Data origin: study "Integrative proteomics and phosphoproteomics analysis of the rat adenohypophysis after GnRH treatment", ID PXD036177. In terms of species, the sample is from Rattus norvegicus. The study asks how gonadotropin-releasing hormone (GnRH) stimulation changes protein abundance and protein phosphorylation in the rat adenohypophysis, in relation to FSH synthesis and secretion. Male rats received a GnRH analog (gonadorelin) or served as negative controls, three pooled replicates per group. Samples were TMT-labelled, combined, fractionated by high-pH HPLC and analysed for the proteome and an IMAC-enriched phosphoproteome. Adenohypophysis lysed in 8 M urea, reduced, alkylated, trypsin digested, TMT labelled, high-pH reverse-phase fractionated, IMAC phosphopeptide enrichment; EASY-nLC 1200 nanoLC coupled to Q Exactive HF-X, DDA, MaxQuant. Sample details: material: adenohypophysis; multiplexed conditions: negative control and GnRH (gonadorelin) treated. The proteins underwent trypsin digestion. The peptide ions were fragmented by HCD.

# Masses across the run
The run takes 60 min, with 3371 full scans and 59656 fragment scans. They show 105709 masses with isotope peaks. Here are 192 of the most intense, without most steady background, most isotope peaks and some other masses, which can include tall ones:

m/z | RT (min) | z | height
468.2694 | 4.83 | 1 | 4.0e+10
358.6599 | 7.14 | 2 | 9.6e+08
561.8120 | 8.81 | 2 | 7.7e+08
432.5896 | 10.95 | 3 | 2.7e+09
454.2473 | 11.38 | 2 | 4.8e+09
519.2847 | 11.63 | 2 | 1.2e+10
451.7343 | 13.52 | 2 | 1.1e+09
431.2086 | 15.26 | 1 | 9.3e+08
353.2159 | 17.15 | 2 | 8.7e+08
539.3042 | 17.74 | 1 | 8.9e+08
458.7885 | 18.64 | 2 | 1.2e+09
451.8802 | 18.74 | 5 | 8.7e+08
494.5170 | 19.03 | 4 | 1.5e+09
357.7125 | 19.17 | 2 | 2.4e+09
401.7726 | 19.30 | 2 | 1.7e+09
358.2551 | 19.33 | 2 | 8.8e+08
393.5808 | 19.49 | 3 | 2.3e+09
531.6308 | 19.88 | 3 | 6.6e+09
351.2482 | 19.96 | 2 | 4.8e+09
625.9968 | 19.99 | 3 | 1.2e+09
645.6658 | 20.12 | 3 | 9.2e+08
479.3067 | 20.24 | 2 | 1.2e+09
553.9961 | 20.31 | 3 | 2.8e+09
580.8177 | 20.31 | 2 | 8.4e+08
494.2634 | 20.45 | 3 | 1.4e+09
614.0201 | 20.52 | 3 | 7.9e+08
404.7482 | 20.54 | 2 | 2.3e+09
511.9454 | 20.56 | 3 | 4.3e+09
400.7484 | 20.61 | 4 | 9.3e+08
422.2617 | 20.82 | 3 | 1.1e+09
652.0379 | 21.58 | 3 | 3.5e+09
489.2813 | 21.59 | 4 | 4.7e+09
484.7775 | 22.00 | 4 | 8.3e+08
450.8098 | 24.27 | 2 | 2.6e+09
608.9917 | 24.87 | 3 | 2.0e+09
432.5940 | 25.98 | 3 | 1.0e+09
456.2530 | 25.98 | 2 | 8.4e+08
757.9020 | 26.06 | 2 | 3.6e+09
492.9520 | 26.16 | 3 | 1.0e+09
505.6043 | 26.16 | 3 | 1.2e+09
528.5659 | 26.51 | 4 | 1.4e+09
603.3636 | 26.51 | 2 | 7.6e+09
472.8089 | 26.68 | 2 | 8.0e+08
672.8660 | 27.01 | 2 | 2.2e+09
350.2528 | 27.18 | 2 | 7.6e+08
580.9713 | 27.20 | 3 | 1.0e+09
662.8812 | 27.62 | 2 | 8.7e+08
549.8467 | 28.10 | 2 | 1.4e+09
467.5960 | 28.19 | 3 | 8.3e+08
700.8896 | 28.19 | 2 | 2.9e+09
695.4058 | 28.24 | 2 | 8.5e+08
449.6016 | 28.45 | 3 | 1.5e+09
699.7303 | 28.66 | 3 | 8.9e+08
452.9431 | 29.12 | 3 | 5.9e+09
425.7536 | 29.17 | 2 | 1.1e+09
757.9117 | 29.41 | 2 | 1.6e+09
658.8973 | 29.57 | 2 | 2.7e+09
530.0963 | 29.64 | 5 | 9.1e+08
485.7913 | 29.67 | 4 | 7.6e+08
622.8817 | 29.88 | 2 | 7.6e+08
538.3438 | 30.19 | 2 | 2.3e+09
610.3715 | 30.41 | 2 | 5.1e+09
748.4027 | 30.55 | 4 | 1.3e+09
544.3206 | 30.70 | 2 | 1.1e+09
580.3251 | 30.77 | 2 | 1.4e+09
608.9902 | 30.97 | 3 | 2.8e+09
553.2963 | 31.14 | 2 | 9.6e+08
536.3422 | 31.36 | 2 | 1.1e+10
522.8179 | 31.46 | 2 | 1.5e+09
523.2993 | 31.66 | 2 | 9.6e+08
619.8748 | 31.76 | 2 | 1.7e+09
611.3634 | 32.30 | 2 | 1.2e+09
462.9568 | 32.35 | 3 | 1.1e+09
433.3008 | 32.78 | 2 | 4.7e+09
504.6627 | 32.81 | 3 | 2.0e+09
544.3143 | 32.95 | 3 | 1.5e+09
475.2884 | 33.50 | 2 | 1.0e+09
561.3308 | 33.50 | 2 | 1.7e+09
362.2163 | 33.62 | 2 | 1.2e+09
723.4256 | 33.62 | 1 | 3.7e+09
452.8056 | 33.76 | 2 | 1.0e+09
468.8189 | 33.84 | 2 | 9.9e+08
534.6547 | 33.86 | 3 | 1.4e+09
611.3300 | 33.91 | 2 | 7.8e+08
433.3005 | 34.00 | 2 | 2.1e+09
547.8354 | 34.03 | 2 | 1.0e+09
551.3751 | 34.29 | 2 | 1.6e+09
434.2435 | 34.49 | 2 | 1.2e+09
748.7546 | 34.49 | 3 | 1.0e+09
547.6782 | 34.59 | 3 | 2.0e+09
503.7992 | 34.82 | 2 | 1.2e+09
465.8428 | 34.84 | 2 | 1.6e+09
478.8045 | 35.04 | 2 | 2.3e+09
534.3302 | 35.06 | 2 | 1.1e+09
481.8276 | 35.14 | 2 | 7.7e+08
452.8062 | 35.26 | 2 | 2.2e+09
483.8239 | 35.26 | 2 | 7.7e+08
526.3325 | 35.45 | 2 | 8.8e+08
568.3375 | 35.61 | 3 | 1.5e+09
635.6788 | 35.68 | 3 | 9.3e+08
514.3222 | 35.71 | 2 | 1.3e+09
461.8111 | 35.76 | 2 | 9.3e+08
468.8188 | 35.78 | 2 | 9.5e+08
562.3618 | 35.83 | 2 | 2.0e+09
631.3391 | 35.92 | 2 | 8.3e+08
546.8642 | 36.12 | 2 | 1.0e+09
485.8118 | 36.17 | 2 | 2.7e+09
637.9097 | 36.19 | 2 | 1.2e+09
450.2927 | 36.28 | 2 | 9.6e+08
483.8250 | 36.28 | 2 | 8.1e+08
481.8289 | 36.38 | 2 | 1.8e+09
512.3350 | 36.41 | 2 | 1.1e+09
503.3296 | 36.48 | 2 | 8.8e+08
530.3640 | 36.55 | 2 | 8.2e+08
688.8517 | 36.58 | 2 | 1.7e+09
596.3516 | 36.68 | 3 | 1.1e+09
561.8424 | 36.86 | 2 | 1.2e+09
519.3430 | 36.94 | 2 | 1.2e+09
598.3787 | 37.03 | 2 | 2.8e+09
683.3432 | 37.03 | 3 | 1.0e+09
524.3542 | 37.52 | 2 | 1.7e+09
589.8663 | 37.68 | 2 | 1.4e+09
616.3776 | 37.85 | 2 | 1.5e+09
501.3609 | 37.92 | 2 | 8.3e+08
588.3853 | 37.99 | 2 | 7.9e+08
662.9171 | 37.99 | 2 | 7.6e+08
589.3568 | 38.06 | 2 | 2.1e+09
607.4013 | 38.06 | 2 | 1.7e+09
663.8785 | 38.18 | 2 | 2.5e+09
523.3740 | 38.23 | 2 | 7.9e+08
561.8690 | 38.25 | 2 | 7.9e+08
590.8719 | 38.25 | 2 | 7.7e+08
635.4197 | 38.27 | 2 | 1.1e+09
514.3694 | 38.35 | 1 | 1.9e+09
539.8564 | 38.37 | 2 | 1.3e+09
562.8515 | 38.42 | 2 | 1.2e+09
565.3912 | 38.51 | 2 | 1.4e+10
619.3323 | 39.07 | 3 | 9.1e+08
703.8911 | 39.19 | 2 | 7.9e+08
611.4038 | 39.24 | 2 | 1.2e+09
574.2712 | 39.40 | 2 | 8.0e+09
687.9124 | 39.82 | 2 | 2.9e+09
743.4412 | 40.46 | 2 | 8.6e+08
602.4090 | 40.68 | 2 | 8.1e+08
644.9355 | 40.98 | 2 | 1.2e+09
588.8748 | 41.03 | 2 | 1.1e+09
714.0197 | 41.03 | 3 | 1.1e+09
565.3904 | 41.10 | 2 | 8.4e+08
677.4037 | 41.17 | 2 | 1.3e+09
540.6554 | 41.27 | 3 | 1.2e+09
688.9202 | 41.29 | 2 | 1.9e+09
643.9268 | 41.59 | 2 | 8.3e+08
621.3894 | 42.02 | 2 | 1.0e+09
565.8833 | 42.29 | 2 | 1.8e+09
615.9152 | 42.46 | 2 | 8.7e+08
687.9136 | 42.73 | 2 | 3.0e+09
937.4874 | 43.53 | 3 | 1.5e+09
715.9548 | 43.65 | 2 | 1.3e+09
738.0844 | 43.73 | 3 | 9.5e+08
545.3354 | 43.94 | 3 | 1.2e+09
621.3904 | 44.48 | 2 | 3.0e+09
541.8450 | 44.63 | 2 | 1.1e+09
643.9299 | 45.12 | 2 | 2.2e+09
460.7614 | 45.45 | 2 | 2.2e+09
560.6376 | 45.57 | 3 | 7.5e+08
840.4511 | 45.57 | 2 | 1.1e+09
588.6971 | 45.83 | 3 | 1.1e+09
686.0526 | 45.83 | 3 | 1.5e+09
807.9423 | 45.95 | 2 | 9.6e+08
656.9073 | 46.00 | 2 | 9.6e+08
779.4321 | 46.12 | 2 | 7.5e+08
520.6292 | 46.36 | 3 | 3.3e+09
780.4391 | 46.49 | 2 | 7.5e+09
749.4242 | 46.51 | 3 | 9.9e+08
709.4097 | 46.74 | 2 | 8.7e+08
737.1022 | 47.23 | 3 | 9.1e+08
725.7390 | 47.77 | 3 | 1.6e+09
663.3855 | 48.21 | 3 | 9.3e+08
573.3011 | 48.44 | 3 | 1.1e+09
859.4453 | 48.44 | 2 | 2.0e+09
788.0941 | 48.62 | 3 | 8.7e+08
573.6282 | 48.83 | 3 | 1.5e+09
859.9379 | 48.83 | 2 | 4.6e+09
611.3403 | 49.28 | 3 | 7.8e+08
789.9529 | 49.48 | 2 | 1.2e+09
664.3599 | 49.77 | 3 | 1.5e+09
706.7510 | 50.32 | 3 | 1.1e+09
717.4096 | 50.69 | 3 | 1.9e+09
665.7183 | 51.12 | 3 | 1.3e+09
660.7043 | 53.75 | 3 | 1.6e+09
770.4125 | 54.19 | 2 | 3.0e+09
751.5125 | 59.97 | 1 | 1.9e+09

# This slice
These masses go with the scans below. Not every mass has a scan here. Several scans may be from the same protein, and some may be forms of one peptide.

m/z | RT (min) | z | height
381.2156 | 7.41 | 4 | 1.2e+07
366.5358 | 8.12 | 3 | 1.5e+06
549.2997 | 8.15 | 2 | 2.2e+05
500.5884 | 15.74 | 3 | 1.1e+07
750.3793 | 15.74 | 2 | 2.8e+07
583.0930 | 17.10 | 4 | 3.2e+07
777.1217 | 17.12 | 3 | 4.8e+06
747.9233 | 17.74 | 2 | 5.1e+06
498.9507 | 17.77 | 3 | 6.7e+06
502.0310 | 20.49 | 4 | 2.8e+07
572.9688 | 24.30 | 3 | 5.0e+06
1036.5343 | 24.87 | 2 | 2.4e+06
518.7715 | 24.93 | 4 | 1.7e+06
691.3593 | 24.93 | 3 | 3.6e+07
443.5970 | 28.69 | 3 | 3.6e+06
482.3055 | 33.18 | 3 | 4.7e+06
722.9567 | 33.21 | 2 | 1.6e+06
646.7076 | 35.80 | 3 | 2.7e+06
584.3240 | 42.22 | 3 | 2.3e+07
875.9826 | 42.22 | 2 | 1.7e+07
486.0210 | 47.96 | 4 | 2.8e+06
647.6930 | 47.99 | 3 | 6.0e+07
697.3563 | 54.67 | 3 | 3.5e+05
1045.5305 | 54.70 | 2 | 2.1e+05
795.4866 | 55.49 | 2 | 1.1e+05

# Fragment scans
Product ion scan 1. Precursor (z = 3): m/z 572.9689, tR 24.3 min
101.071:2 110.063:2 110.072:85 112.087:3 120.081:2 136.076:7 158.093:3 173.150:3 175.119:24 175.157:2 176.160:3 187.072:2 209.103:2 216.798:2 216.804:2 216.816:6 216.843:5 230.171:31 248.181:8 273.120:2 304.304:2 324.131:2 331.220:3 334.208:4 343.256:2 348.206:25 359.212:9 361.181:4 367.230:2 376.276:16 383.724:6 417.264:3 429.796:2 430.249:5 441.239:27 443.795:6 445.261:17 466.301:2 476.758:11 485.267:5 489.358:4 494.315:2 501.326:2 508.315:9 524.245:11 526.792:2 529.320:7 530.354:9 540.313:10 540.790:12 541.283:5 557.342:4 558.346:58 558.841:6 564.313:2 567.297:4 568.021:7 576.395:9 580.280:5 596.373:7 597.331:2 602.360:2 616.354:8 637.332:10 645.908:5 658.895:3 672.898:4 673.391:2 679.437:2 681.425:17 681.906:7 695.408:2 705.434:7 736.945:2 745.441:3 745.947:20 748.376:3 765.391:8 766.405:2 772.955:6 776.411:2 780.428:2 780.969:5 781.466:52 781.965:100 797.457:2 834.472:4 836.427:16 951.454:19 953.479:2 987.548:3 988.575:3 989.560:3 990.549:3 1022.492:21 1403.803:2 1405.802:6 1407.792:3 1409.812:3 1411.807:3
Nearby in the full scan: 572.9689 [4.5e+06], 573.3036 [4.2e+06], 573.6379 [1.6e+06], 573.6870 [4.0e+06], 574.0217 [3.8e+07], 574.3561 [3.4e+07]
What each peak is: 175.119 is y1 +R, 361.181 is y3 +AD, 524.245 is y4 +Y, 637.332 is y5 +L, 765.391 is y6 +Q, 836.427 is y7 +A, 951.454 is y8 +D, 1022.492 is y9 +A, 580.280 is y10++ +H, 445.261 is b3 +[+229.1629]-GGT, 558.346 is b4 +L, 695.408 is b5 +H, 348.206 is b5++, 383.724 is b6++ +A, 441.239 is b7++ +D, 476.758 is b8++ +A, 540.790 is b9++ +Q, 597.331 is b10++ +L, 158.093 is y1-NH3, 273.120 is y2-NH3, 417.264 is a3, 530.354 is a4, 567.297 is precursor-NH3+++, 187.072 is int AD, 209.103 is int HA, 324.131 is int HAD, 101.071 is imm Q, 110.072 is imm H, 112.087 is imm R-NH3, 136.076 is imm Y, 230.171 is whole tag
Peptide matches:
- [+229.1629]-GGTLHADAQLYADR: 99%
From: Calcium dependent secretion activator 2 (Cadps2, A0A8I5Y244)

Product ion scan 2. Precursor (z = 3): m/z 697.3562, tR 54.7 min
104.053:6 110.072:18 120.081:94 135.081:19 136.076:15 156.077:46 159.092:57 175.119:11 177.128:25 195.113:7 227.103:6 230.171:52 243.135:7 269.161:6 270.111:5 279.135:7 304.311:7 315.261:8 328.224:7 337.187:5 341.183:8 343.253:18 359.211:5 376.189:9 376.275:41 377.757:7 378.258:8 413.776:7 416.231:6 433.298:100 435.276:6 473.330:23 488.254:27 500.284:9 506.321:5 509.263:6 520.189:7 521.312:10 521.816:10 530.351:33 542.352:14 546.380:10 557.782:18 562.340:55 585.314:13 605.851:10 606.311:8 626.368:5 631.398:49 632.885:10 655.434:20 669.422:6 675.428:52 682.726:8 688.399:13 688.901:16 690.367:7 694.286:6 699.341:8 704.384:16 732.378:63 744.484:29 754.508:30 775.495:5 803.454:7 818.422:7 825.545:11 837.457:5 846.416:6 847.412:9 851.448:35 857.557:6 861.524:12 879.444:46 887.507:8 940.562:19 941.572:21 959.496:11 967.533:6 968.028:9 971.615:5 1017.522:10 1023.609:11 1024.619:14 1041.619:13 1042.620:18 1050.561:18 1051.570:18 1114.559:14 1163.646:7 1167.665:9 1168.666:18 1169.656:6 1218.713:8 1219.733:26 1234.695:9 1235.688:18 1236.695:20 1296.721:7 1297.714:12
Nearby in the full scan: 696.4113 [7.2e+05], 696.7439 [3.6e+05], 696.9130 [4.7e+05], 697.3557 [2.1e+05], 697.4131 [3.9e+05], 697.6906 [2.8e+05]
What each peak is: 156.077 is y1 +H, 269.161 is y2 +I, 416.231 is y3 +F, 1017.522 is y8, 509.263 is y8++, 1114.559 is y9 +P, 557.782 is y9++, 606.311 is y10++ +P, 359.211 is b1 +[+229.1629]-E, 488.254 is b2 +E, 585.314 is b3 +P, 732.378 is b4 +F, 879.444 is b5 +F, 704.384 is a4, 851.448 is a5, 376.189 is int EFV, 699.341 is int PPEEFV, 110.072 is imm H, 120.081 is imm F, 230.171 is whole tag
Peptide matches:
- [+229.1629]-EEPFFPPPEEFVFIH: 99%
From: Heterogeneous nuclear ribonucleoprotein U-like protein 2 (Hnrnpul2, A6HZV0)

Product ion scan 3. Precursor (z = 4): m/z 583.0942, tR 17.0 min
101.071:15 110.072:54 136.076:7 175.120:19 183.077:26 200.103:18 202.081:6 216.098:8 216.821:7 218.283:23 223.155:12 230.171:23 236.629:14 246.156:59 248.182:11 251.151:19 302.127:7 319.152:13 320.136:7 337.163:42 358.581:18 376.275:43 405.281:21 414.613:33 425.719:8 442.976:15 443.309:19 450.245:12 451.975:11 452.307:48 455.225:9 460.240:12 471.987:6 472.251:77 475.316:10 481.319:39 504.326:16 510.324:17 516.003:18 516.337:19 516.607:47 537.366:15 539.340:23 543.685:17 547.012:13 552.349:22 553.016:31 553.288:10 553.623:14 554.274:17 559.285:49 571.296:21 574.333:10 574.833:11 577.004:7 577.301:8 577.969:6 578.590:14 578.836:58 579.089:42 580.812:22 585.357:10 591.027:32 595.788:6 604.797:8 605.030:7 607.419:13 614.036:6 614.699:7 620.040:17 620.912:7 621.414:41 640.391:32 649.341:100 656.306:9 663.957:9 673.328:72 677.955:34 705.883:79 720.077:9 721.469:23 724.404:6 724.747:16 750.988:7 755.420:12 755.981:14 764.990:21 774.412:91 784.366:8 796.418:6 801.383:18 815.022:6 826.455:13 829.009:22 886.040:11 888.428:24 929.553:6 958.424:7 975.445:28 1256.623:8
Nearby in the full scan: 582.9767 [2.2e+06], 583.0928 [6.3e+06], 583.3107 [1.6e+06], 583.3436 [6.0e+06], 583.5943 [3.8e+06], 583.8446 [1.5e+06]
What each peak is: 175.120 is y1 +R, 246.156 is y2 +A, 472.251 is y4 +PE, 236.629 is y4++, 559.285 is y5 +S, 673.328 is y6 +N, 337.163 is y6++, 801.383 is y7 +Q, 888.428 is y8 +S, 975.445 is y9 +S, 1256.623 is y12 +PAI, 537.366 is b3++ +[+229.1629]-K[+229.1629]K[+229.1629]E, 358.581 is b3+++, 621.414 is b5++ +PA, 414.613 is b5+++, 677.955 is b6++ +I, 452.307 is b6+++, 721.469 is b7++ +S, 481.319 is b7+++, 764.990 is b8++ +S, 510.324 is b8+++, 829.009 is b9++ +Q, 553.016 is b9+++, 886.040 is b10++ +N, 591.027 is b10+++, 929.553 is b11++ +S, 620.040 is b11+++, 455.225 is y4-NH3, 656.306 is y6-NH3, 784.366 is y7-NH3, 958.424 is y9-NH3, 755.981 is b8-H2O++, 578.590 is precursor-H2O++++, 578.836 is precursor-NH3++++, 202.081 is int NS, 216.098 is int SQ, 101.071 is imm Q, 230.171 is whole tag, 579.089 is precursor-NH3++++ iso1
Peptide matches:
- [+229.1629]-K[+229.1629]K[+229.1629]EPAISSQNSPEAR: 99%
From: Transcription elongation factor A protein 1 (Tcea1, Q4KLL0)

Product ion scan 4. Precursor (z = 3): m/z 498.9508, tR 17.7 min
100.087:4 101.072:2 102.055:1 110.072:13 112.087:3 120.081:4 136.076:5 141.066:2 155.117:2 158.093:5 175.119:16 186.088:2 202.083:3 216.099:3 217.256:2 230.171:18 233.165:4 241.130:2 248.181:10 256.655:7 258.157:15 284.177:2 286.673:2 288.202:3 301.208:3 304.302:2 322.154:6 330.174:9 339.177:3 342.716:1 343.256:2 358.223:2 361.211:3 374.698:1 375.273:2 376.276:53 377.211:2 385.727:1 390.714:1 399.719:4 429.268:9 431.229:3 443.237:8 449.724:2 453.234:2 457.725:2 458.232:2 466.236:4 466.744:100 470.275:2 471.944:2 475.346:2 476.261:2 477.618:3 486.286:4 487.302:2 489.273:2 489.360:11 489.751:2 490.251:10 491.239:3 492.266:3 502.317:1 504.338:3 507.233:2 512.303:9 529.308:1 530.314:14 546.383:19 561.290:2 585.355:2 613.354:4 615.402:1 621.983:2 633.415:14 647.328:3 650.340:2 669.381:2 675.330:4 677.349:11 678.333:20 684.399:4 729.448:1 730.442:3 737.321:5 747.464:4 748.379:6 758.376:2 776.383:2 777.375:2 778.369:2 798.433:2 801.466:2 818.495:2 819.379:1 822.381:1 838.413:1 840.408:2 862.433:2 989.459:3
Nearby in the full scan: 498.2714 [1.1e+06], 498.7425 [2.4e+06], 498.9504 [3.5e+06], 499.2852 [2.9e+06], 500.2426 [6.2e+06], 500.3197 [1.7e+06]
What each peak is: 376.276 is y1 +K[+229.1629], 489.360 is y2 +I, 546.383 is y3 +G, 633.415 is y4 +S, 747.464 is y5 +N, 818.495 is y6 +A, 301.208 is b1 +[+229.1629]-A, 429.268 is b2 +Q, 530.314 is b3 +T, 677.349 is b4 +M[+15.9949], 862.433 is b6 +AN, 615.402 is y4-H2O, 729.448 is y5-H2O, 801.466 is y6-NH3, 512.303 is b3-H2O, 613.354 is b4-CH4SO, 798.433 is b6-CH4SO, 989.459 is b8-NH3, 502.317 is a3, 477.618 is precursor-CH4SO+++, 101.072 is imm Q, 230.171 is whole tag
Peptide matches:
- [+229.1629]-AQTM[+15.9949]ANSGIK[+229.1629]: 99%
From: Aminoacyl tRNA synthetase complex-interacting multifunctional protein 1 (Aimp1, Q4G079)

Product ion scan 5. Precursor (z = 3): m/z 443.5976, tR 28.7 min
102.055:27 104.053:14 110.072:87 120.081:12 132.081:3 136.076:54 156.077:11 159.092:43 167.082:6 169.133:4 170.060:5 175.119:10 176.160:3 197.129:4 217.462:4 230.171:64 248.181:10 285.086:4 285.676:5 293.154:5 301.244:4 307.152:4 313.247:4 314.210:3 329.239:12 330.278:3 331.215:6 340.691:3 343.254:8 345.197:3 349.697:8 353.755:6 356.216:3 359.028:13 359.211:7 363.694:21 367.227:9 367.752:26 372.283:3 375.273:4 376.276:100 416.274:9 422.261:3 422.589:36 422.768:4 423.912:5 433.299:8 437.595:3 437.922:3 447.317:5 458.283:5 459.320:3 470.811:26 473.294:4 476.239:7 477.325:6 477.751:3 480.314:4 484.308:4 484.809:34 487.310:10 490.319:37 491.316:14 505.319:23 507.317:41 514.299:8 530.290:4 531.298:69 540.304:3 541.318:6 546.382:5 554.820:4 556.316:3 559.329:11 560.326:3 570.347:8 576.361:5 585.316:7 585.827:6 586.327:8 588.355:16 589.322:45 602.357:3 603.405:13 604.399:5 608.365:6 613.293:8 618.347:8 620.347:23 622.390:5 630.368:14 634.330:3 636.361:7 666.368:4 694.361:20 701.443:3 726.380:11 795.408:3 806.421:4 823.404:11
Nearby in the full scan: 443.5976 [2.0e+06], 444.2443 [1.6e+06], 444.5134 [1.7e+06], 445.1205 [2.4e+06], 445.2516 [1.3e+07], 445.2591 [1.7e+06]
What each peak is: 376.276 is y1 +K[+229.1629], 490.319 is y2 +N, 603.405 is y3 +L, 589.322 is b3 +[+229.1629]-MLD, 726.380 is b4 +H, 363.694 is b4++, 473.294 is y2-NH3, 437.595 is precursor-H2O+++, 437.922 is precursor-NH3+++, 104.053 is imm M, 110.072 is imm H, 230.171 is whole tag
Peptide matches:
- [+229.1629]-MLDHLNK[+229.1629]: 85%
From: Liprin-alpha-3 (Ppfia3, Q91Z79)
Looks chimeric with: [+229.1629]-VSDYEMK[+229.1629] [z=3] - 416.274 is b2, 507.317 is y2, 531.298 is b3, 636.361 is y3, 694.361 is b4, 823.404 is b5

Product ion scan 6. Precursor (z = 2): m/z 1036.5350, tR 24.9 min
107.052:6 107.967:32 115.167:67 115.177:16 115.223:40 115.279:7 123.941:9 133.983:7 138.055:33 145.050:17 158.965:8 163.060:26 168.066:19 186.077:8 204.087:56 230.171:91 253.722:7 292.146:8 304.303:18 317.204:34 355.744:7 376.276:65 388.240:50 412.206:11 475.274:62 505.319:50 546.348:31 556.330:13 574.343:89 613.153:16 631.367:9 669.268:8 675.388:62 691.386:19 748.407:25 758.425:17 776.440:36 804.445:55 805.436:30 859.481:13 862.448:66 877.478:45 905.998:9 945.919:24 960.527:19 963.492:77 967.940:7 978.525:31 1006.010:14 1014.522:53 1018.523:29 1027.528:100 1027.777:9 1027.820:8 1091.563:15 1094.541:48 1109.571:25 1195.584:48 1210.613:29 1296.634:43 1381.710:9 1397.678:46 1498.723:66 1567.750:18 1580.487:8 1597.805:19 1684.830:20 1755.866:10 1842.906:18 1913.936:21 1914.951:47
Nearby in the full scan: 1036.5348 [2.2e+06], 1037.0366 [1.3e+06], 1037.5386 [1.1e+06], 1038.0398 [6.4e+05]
What each peak is: 376.276 is y1 +K[+229.1629], 505.319 is y2 +E, 691.386 is y4 +GE, 748.407 is y5 +G, 805.436 is y6 +G, 862.448 is y7 +G, 963.492 is y8 +T, 1094.541 is y9 +M, 1195.584 is y10 +T, 1296.634 is y11 +T, 1397.678 is y12 +T, 1498.723 is y13 +T, 1597.805 is y14 +V, 1684.830 is y15 +S, 1755.866 is y16 +A, 317.204 is b1 +[+229.1629]-S, 388.240 is b2 +A, 475.274 is b3 +S, 574.343 is b4 +V, 675.388 is b5 +T, 776.440 is b6 +T, 877.478 is b7 +T, 978.525 is b8 +T, 1109.571 is b9 +M, 1210.613 is b10 +T, 1381.710 is b13 +GGG, 1567.750 is b15 +GE, 556.330 is b4-H2O, 758.425 is b6-H2O, 859.481 is b7-H2O, 960.527 is b8-H2O, 1091.563 is b9-H2O, 546.348 is a4, 1027.528 is precursor-H2O++, 230.171 is whole tag
Peptide matches:
- [+229.1629]-SASVTTTTMTGGGGEEK[+229.1629]: 99%
From: Aminoacyl tRNA synthetase complex-interacting multifunctional protein 1 (Aimp1, Q4G079)

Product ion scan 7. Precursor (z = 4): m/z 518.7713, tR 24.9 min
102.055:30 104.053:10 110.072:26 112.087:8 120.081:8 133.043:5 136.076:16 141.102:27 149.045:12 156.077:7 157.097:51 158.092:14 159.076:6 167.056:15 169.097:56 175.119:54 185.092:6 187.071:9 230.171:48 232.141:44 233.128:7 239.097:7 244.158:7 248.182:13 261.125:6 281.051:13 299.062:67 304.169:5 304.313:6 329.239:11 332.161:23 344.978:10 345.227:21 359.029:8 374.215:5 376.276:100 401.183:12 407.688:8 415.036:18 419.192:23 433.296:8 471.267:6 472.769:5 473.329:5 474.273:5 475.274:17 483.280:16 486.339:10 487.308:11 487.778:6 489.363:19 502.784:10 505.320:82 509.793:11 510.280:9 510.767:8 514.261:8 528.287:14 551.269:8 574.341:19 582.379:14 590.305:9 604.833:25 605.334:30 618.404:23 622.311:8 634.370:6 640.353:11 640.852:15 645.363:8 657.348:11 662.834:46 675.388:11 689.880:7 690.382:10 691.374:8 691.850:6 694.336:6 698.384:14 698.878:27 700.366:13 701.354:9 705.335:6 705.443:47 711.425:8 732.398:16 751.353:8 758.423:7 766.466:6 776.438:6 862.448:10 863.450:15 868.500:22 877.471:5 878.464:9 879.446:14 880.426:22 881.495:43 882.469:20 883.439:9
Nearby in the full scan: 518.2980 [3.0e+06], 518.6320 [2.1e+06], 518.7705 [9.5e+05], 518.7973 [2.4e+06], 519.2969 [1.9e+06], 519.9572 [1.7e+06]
The same neutral mass as scan 6, at another charge and at about the same time. Shared peaks include scan 6's b3, b4, b5, b6, y1, y2 and y7.
What each peak is: 376.276 is y1 +K[+229.1629], 505.320 is y2 +E, 634.370 is y3 +E, 862.448 is y7, 475.274 is b3 +[+229.1629]-SAS, 574.341 is b4 +V, 675.388 is b5 +T, 776.438 is b6 +T, 487.308 is y2-H2O, 244.158 is y2-H2O++, 758.423 is b6-H2O, 102.055 is imm E, 104.053 is imm M, 230.171 is whole tag
Peptide matches:
- [+229.1629]-SASVTTTTMTGGGGEEK[+229.1629]: 99%
From: Aminoacyl tRNA synthetase complex-interacting multifunctional protein 1 (Aimp1, Q4G079)
Looks chimeric with: [+229.1629]-VPGVENAEGPAQR [z=3] - 175.119 is y1, 374.215 is y3, 471.267 is y4, 528.287 is y5, 582.379 is b4, 711.425 is b5

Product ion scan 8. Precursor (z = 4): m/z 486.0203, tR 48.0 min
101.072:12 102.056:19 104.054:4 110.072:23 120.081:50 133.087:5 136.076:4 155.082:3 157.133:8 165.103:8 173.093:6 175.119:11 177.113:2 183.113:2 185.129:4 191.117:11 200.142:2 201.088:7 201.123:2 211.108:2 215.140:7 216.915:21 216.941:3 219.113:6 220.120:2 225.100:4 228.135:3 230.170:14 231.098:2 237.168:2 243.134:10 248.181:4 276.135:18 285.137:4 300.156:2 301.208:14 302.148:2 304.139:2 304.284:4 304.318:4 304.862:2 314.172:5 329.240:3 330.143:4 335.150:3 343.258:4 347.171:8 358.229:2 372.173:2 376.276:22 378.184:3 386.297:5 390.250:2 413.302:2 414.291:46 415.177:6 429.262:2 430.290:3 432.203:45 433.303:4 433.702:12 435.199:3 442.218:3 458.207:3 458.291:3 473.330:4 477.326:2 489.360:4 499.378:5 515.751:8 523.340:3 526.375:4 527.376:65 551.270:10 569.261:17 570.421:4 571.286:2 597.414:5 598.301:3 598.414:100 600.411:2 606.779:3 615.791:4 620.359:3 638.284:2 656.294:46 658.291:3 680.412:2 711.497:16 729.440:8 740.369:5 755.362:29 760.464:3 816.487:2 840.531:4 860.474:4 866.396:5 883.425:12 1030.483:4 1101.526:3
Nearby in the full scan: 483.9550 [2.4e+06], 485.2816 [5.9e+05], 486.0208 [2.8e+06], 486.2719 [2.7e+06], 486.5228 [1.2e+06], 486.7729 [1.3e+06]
What each peak is: 175.119 is y1 +R, 335.150 is y2 +C[+57.0215], 432.203 is y3 +P, 569.261 is y4 +H, 285.137 is y4++, 656.294 is y5 +S, 755.362 is y6 +V, 378.184 is y6++, 883.425 is y7 +Q, 442.218 is y7++, 1030.483 is y8 +F, 515.751 is y8++, 1101.526 is y9 +A, 551.270 is y9++, 615.791 is y10++ +E, 301.208 is b1 +[+229.1629]-A, 414.291 is b2 +L, 527.376 is b3 +L, 598.414 is b4 +A, 711.497 is b5 +L, 840.531 is b6 +E, 415.177 is y3-NH3, 638.284 is y5-H2O, 866.396 is y7-NH3, 433.702 is y7-NH3++, 606.779 is y10-H2O++, 386.297 is a2, 499.378 is a3, 570.421 is a4, 157.133 is int LA-CO, 173.093 is int EA-CO, 185.129 is int LA, 191.117 is int AF-CO, 200.142 is int QV-CO, 201.088 is int EA, 215.140 is int LE-CO, 219.113 is int AF, 225.100 is int SH, 228.135 is int QV, 243.134 is int LE, 276.135 is int FQ, 314.172 is int ALE, 347.171 is int AFQ, 101.072 is imm Q, 102.056 is imm E, 110.072 is imm H, 120.081 is imm F, 230.170 is whole tag
Peptide matches:
- [+229.1629]-ALLALEAFQVSHPC[+57.0215]R: 99%
From: Maleylacetoacetate isomerase (Gstz1, P57113)

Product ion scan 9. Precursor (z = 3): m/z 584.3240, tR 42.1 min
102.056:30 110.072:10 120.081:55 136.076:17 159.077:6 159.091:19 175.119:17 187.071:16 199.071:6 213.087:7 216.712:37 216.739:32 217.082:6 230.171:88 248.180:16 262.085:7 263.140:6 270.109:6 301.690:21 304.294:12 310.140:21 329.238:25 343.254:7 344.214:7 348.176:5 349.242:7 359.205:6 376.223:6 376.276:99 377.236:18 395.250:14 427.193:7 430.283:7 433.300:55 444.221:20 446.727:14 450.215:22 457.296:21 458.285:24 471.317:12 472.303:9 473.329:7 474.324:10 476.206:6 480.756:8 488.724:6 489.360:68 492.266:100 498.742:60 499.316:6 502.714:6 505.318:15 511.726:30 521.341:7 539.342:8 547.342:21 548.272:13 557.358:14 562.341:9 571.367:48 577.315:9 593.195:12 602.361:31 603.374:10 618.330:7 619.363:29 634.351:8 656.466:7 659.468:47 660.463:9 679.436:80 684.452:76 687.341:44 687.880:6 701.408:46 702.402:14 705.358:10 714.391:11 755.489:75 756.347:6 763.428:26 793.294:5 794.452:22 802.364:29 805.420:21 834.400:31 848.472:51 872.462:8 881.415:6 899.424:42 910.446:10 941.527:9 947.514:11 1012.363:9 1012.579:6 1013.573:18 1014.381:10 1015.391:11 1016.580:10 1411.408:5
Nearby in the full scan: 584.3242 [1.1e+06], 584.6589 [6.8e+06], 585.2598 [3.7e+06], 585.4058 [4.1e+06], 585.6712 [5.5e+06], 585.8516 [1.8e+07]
What each peak is: 175.119 is y1 +R, 444.221 is y4 +PGD, 687.341 is y7 +GSV, 802.364 is y8 +N[+0.9840], 899.424 is y9 +P, 450.215 is y9++, 498.742 is y10++ +P, 329.238 is b1 +[+229.1629]-V, 458.285 is b2 +E, 571.367 is b3 +I, 684.452 is b4 +L, 755.489 is b5 +A, 427.193 is y4-NH3, 263.140 is y5-H2O++, 881.415 is y9-H2O, 430.283 is a2, 270.109 is int PN[+0.9840]G, 310.140 is int PPN[+0.9840], 102.056 is imm E, 230.171 is whole tag
Peptide matches:
- [+229.1629]-VEILAPPN[+0.9840]GSVPGDR: 99%
From: Aminoacyl tRNA synthetase complex-interacting multifunctional protein 1 (Aimp1, Q4G079)

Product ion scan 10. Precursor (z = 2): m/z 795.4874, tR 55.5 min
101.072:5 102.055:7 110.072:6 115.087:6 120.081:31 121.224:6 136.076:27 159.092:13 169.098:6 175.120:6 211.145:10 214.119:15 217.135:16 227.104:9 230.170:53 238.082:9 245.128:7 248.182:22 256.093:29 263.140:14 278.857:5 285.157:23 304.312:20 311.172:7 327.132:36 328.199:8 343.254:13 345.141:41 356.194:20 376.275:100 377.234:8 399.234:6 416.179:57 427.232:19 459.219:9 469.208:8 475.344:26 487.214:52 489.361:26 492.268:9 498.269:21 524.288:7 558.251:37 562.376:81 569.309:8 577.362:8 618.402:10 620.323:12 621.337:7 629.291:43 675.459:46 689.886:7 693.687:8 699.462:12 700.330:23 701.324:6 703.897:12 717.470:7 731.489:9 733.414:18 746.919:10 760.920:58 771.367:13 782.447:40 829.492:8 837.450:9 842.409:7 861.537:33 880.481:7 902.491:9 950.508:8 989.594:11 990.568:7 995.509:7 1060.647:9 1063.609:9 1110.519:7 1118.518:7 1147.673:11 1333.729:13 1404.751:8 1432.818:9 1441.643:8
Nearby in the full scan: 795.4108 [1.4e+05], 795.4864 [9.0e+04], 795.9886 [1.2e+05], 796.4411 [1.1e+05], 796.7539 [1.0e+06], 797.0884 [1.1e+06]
What each peak is: none
Peptide matches: none found

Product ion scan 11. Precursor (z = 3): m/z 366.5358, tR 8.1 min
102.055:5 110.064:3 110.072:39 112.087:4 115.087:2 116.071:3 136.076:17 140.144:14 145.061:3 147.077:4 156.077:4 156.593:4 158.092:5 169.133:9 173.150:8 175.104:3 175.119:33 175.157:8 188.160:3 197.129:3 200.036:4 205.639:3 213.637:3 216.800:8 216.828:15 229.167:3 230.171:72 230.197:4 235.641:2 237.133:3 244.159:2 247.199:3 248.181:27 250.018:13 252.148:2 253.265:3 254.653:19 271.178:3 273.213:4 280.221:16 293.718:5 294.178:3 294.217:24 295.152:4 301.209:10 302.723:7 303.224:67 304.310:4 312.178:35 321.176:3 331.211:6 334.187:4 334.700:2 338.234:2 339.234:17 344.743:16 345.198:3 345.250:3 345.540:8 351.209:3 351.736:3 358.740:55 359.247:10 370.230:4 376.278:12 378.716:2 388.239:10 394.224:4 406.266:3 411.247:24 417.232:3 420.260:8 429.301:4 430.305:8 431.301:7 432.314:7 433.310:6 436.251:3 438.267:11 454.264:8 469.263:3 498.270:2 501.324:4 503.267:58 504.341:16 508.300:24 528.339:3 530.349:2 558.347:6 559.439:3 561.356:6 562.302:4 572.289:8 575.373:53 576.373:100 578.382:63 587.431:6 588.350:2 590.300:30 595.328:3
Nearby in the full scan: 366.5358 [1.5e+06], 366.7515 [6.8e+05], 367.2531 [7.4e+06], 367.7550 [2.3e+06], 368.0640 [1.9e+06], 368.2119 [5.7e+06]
What each peak is: 175.119 is y1 +R, 312.178 is y2 +H, 156.593 is y2++, 411.247 is y3 +V, 508.300 is y4 +P, 254.653 is y4++, 595.328 is y5 +S, 301.209 is b1 +[+229.1629]-A, 388.239 is b2 +S, 503.267 is b3 +D, 590.300 is b4 +S, 158.092 is y1-NH3, 295.152 is y2-NH3, 394.224 is y3-NH3, 370.230 is b2-H2O, 572.289 is b4-H2O, 273.213 is a1, 562.302 is a4, 334.187 is int PVH, 110.072 is imm H, 112.087 is imm R-NH3, 230.171 is whole tag
Peptide matches:
- [+229.1629]-ASDSPVHR: 99%
From: Unconventional myosin-IXb (Myo9b, Q63358) (or a close relative)

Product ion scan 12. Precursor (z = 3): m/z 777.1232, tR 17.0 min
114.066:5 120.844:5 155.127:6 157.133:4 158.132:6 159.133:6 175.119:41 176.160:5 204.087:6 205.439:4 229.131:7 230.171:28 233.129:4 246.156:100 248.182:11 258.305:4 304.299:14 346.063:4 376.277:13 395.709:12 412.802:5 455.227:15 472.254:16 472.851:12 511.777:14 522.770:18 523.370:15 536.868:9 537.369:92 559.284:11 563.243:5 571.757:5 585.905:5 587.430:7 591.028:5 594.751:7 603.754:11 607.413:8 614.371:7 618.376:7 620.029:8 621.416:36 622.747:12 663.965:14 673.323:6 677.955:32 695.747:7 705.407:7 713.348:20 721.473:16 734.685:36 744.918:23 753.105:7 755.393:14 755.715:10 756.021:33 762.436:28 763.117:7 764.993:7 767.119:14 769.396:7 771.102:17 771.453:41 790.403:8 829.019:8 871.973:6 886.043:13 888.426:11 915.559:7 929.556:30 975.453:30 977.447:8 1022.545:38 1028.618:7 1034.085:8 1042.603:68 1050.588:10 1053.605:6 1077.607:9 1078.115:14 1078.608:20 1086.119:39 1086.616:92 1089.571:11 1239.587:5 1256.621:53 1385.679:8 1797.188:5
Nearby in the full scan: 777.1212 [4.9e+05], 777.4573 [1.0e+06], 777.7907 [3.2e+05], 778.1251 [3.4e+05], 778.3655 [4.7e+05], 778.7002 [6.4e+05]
Same neutral mass as scan 3, in a different charge state and at about the same time. Recurring here: that scan's y1, y2, y4, y5, y6, y8, y9 and y12.
What each peak is: 175.119 is y1 +R, 246.156 is y2 +A, 472.254 is y4 +PE, 559.284 is y5 +S, 673.323 is y6 +N, 888.426 is y8 +SQ, 975.453 is y9 +S, 1256.621 is y12 +PAI, 1385.679 is y13 +E, 871.973 is y14++ +K[+229.1629], 587.430 is b1 +[+229.1629]-K[+229.1629], 472.851 is b2++ +K[+229.1629], 537.369 is b3++ +E, 585.905 is b4++ +P, 621.416 is b5++ +A, 677.955 is b6++ +I, 721.473 is b7++ +S, 764.993 is b8++ +S, 829.019 is b9++ +Q, 886.043 is b10++ +N, 929.556 is b11++ +S, 1042.603 is b13++ +PE, 1078.115 is b14++ +A, 229.131 is y2-NH3, 455.227 is y4-NH3, 1239.587 is y12-NH3, 1034.085 is b13-NH3++, 771.453 is precursor-NH3+++, 230.171 is whole tag, 1078.608 is b14++ iso1
Peptide matches:
- [+229.1629]-K[+229.1629]K[+229.1629]EPAISSQNSPEAR: 99%
From: Transcription elongation factor A protein 1 (Tcea1, Q4KLL0)

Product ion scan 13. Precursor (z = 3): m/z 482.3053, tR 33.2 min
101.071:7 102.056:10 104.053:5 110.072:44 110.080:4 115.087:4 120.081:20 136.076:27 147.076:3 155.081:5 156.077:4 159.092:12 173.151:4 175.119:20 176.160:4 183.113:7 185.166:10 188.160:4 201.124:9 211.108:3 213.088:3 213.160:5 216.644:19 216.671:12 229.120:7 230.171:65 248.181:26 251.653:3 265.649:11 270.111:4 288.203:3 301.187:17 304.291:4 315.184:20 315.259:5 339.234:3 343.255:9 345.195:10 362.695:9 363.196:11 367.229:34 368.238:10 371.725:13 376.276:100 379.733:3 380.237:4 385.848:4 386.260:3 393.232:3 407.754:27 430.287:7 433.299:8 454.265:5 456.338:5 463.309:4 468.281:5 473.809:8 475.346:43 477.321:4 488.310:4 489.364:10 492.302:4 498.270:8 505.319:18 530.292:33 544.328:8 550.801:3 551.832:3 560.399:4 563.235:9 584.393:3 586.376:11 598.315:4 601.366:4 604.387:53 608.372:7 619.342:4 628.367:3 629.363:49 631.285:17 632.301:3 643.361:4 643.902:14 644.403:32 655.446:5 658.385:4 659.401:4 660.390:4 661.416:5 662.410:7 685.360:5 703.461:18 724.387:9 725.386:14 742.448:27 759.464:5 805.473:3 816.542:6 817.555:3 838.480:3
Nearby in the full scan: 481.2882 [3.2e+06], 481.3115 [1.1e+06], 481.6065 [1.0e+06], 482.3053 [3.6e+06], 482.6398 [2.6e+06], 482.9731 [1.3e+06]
What each peak is: 376.276 is y1 +K[+229.1629], 475.346 is y2 +V, 604.387 is y3 +E, 703.461 is y4 +V, 816.542 is y5 +L, 367.229 is b1 +[+229.1629]-H, 530.292 is b2 +Y, 265.649 is b2++, 629.363 is b3 +V, 315.184 is b3++, 742.448 is b4 +L, 371.725 is b4++, 586.376 is y3-H2O, 339.234 is a1, 601.366 is a3, 185.166 is int VL-CO, 201.124 is int VE-CO, 211.108 is int VE-H2O, 213.160 is int VL, 229.120 is int VE, 102.056 is imm E, 110.072 is imm H, 136.076 is imm Y, 230.171 is whole tag
Peptide matches:
- [+229.1629]-HYVLVEVK[+229.1629]: 99%
From: Unconventional myosin-IXb (Myo9b, Q63358)

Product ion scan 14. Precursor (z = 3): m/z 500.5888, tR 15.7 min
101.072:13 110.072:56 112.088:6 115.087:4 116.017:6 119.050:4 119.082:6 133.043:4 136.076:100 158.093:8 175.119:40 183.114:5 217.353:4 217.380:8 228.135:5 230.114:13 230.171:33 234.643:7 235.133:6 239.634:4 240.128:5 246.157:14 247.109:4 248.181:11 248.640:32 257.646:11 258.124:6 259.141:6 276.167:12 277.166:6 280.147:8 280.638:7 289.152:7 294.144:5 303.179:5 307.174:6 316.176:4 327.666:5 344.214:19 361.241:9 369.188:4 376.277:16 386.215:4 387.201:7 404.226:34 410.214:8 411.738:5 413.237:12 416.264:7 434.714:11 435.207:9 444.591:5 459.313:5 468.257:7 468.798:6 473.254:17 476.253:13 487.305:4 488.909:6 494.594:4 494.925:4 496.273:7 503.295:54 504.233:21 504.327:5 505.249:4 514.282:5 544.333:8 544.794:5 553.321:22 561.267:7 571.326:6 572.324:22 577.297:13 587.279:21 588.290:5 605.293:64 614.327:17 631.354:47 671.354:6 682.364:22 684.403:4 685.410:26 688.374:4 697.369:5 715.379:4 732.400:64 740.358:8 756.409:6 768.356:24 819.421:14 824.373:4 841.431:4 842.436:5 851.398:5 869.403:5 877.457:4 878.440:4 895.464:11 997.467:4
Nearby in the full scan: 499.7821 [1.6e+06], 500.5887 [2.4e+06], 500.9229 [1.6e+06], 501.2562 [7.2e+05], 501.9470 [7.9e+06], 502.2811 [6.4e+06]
What each peak is: 175.119 is y1 +R, 276.167 is y2 +T, 404.226 is y3 +Q, 503.295 is y4 +V, 631.354 is y5 +Q, 316.176 is y5++, 732.400 is y6 +T, 895.464 is y7 +Y, 344.214 is b1 +[+229.1629]-N, 605.293 is b3 +C[+57.0215]T, 768.356 is b4 +Y, 869.403 is b5 +T, 997.467 is b6 +Q, 158.093 is y1-NH3, 259.141 is y2-NH3, 386.215 is y3-H2O, 387.201 is y3-NH3, 614.327 is y5-NH3, 307.174 is y5-H2O++, 715.379 is y6-NH3, 877.457 is y7-H2O, 878.440 is y7-NH3, 587.279 is b3-H2O, 851.398 is b5-H2O, 476.253 is a2, 577.297 is a3, 740.358 is a4, 228.135 is int QV, 230.114 is int TQ, 101.072 is imm Q, 112.088 is imm R-NH3, 133.043 is imm C(cam), 136.076 is imm Y, 230.171 is whole tag
Peptide matches:
- [+229.1629]-NC[+57.0215]TYTQVQTR: 99%
From: Transcription elongation factor A protein 1 (Tcea1, Q4KLL0) (or a close relative)

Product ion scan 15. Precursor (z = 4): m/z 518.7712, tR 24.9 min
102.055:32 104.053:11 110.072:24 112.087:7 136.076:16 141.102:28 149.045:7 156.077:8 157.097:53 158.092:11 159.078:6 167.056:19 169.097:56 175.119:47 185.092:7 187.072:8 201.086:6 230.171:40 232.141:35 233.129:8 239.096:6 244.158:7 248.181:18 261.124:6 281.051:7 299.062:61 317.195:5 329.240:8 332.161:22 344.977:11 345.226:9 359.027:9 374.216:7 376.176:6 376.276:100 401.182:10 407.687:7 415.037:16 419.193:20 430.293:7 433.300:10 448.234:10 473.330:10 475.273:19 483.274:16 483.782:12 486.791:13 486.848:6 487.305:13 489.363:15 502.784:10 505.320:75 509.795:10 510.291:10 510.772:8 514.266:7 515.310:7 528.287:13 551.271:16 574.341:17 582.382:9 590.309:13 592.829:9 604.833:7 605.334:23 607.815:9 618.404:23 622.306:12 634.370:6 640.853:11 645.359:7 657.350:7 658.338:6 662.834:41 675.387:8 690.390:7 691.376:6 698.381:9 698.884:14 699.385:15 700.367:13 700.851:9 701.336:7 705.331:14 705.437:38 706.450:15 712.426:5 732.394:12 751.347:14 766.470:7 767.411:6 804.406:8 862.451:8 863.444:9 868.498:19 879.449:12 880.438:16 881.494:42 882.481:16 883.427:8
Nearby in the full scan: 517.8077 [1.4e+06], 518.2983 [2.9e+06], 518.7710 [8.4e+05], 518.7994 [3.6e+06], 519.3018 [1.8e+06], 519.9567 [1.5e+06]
Same neutral mass as scan 6, in a different charge state and at about the same time. The peaks in common include that scan's b3, b4, b5, y1, y2, y4 and y7.
What each peak is: 376.276 is y1 +K[+229.1629], 505.320 is y2 +E, 634.370 is y3 +E, 691.376 is y4 +G, 862.451 is y7 +GGG, 475.273 is b3 +[+229.1629]-SAS, 574.341 is b4 +V, 675.387 is b5 +T, 487.305 is y2-H2O, 244.158 is y2-H2O++, 514.266 is precursor-H2O++++, 102.055 is imm E, 104.053 is imm M, 230.171 is whole tag
Peptide matches:
- [+229.1629]-SASVTTTTMTGGGGEEK[+229.1629]: 99%
From: Aminoacyl tRNA synthetase complex-interacting multifunctional protein 1 (Aimp1, Q4G079)

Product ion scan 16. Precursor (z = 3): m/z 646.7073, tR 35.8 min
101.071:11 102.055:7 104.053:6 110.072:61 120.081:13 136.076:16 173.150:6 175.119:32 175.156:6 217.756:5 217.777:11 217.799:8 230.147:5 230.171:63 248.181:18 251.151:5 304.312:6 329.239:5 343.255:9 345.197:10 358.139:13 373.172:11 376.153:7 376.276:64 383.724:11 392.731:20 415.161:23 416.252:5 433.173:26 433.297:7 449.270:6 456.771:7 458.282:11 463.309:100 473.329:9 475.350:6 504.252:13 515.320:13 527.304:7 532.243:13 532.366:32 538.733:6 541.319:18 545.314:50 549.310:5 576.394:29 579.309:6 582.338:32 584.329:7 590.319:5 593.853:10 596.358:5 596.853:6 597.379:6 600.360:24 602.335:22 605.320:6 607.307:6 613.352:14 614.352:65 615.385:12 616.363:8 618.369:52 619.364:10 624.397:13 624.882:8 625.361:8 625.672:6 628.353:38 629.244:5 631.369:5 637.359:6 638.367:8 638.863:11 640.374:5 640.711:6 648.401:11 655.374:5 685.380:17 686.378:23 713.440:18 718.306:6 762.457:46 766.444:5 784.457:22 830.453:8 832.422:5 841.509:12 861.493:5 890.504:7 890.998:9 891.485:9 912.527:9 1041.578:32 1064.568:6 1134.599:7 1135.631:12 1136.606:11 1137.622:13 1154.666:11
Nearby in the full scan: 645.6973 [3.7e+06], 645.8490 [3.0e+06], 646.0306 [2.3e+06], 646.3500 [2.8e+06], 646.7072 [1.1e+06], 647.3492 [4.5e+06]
What each peak is: 376.276 is y1 +K[+229.1629], 475.350 is y2 +V, 532.366 is y3 +G, 784.457 is y5 +HN[+0.9840], 392.731 is y5++, 449.270 is y6++ +I, 549.310 is y8++ +AE, 613.352 is y9++ +Q, 600.360 is b3 +[+229.1629]-QEL, 713.440 is b4 +I, 841.509 is b5 +Q, 912.527 is b6 +A, 1041.578 is b7 +E, 1154.666 is b8 +I, 582.338 is b3-H2O, 1137.622 is b8-NH3, 637.359 is b9-H2O++, 640.711 is precursor-H2O+++, 101.071 is imm Q, 102.055 is imm E, 110.072 is imm H, 230.171 is whole tag
Peptide matches:
- [+229.1629]-QELIQAEIHN[+0.9840]GVK[+229.1629]: 98%
From: Aminoacyl tRNA synthetase complex-interacting multifunctional protein 1 (Aimp1, Q4G079)

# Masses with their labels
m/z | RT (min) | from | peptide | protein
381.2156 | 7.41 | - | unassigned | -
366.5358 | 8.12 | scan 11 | [+229.1629]-ASDSPVHR | Myo9b (or a close relative)
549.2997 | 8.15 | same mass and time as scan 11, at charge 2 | [+229.1629]-ASDSPVHR | Myo9b (or a close relative)
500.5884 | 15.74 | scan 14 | [+229.1629]-NC[+57.0215]TYTQVQTR | Tcea1 (or a close relative)
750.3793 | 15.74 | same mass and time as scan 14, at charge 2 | [+229.1629]-NC[+57.0215]TYTQVQTR | Tcea1 (or a close relative)
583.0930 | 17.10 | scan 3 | [+229.1629]-K[+229.1629]K[+229.1629]EPAISSQNSPEAR | Tcea1
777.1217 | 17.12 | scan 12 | [+229.1629]-K[+229.1629]K[+229.1629]EPAISSQNSPEAR | Tcea1
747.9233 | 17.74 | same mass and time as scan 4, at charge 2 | [+229.1629]-AQTM[+15.9949]ANSGIK[+229.1629] | Aimp1
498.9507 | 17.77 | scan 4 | [+229.1629]-AQTM[+15.9949]ANSGIK[+229.1629] | Aimp1
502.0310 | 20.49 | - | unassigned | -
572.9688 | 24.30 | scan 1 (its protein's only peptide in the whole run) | [+229.1629]-GGTLHADAQLYADR | Cadps2 (rests on one peptide)
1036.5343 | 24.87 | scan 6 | [+229.1629]-SASVTTTTMTGGGGEEK[+229.1629] | Aimp1
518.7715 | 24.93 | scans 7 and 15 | [+229.1629]-SASVTTTTMTGGGGEEK[+229.1629] | Aimp1
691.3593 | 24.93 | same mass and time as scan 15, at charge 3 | [+229.1629]-SASVTTTTMTGGGGEEK[+229.1629] | Aimp1
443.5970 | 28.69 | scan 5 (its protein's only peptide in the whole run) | [+229.1629]-MLDHLNK[+229.1629] | Ppfia3 (rests on one peptide)
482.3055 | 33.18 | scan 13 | [+229.1629]-HYVLVEVK[+229.1629] | Myo9b
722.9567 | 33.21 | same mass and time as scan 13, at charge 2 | [+229.1629]-HYVLVEVK[+229.1629] | Myo9b
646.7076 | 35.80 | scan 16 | [+229.1629]-QELIQAEIHN[+0.9840]GVK[+229.1629] | Aimp1
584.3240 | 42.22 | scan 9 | [+229.1629]-VEILAPPN[+0.9840]GSVPGDR | Aimp1
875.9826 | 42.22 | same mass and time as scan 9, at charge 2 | [+229.1629]-VEILAPPN[+0.9840]GSVPGDR | Aimp1
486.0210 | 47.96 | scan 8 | [+229.1629]-ALLALEAFQVSHPC[+57.0215]R | Gstz1
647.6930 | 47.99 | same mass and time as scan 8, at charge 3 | [+229.1629]-ALLALEAFQVSHPC[+57.0215]R | Gstz1
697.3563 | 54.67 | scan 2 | [+229.1629]-EEPFFPPPEEFVFIH | Hnrnpul2
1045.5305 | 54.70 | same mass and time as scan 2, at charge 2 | [+229.1629]-EEPFFPPPEEFVFIH | Hnrnpul2
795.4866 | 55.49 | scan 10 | unassigned | -

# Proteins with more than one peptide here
- Scans 3, 12 and 14: 2 peptides of Transcription elongation factor A protein 1 (Tcea1, Q4KLL0). These scans cover residues 90-104 and 270-279 of its 301 residues. 1 of the peptides could also come from a close relative.
- Scans 4, 6, 7, 9, 15 and 16: 4 peptides of Aminoacyl tRNA synthetase complex-interacting multifunctional protein 1 (Aimp1, Q4G079). These scans cover residues 79-91, 114-130, 245-259 and 312-321 of its 321 residues.
- Scans 11 and 13: 2 peptides of Unconventional myosin-IXb (Myo9b, Q63358). These scans cover residues 62-69 and 80-87 of its 1980 residues. 1 of the peptides could also come from a close relative.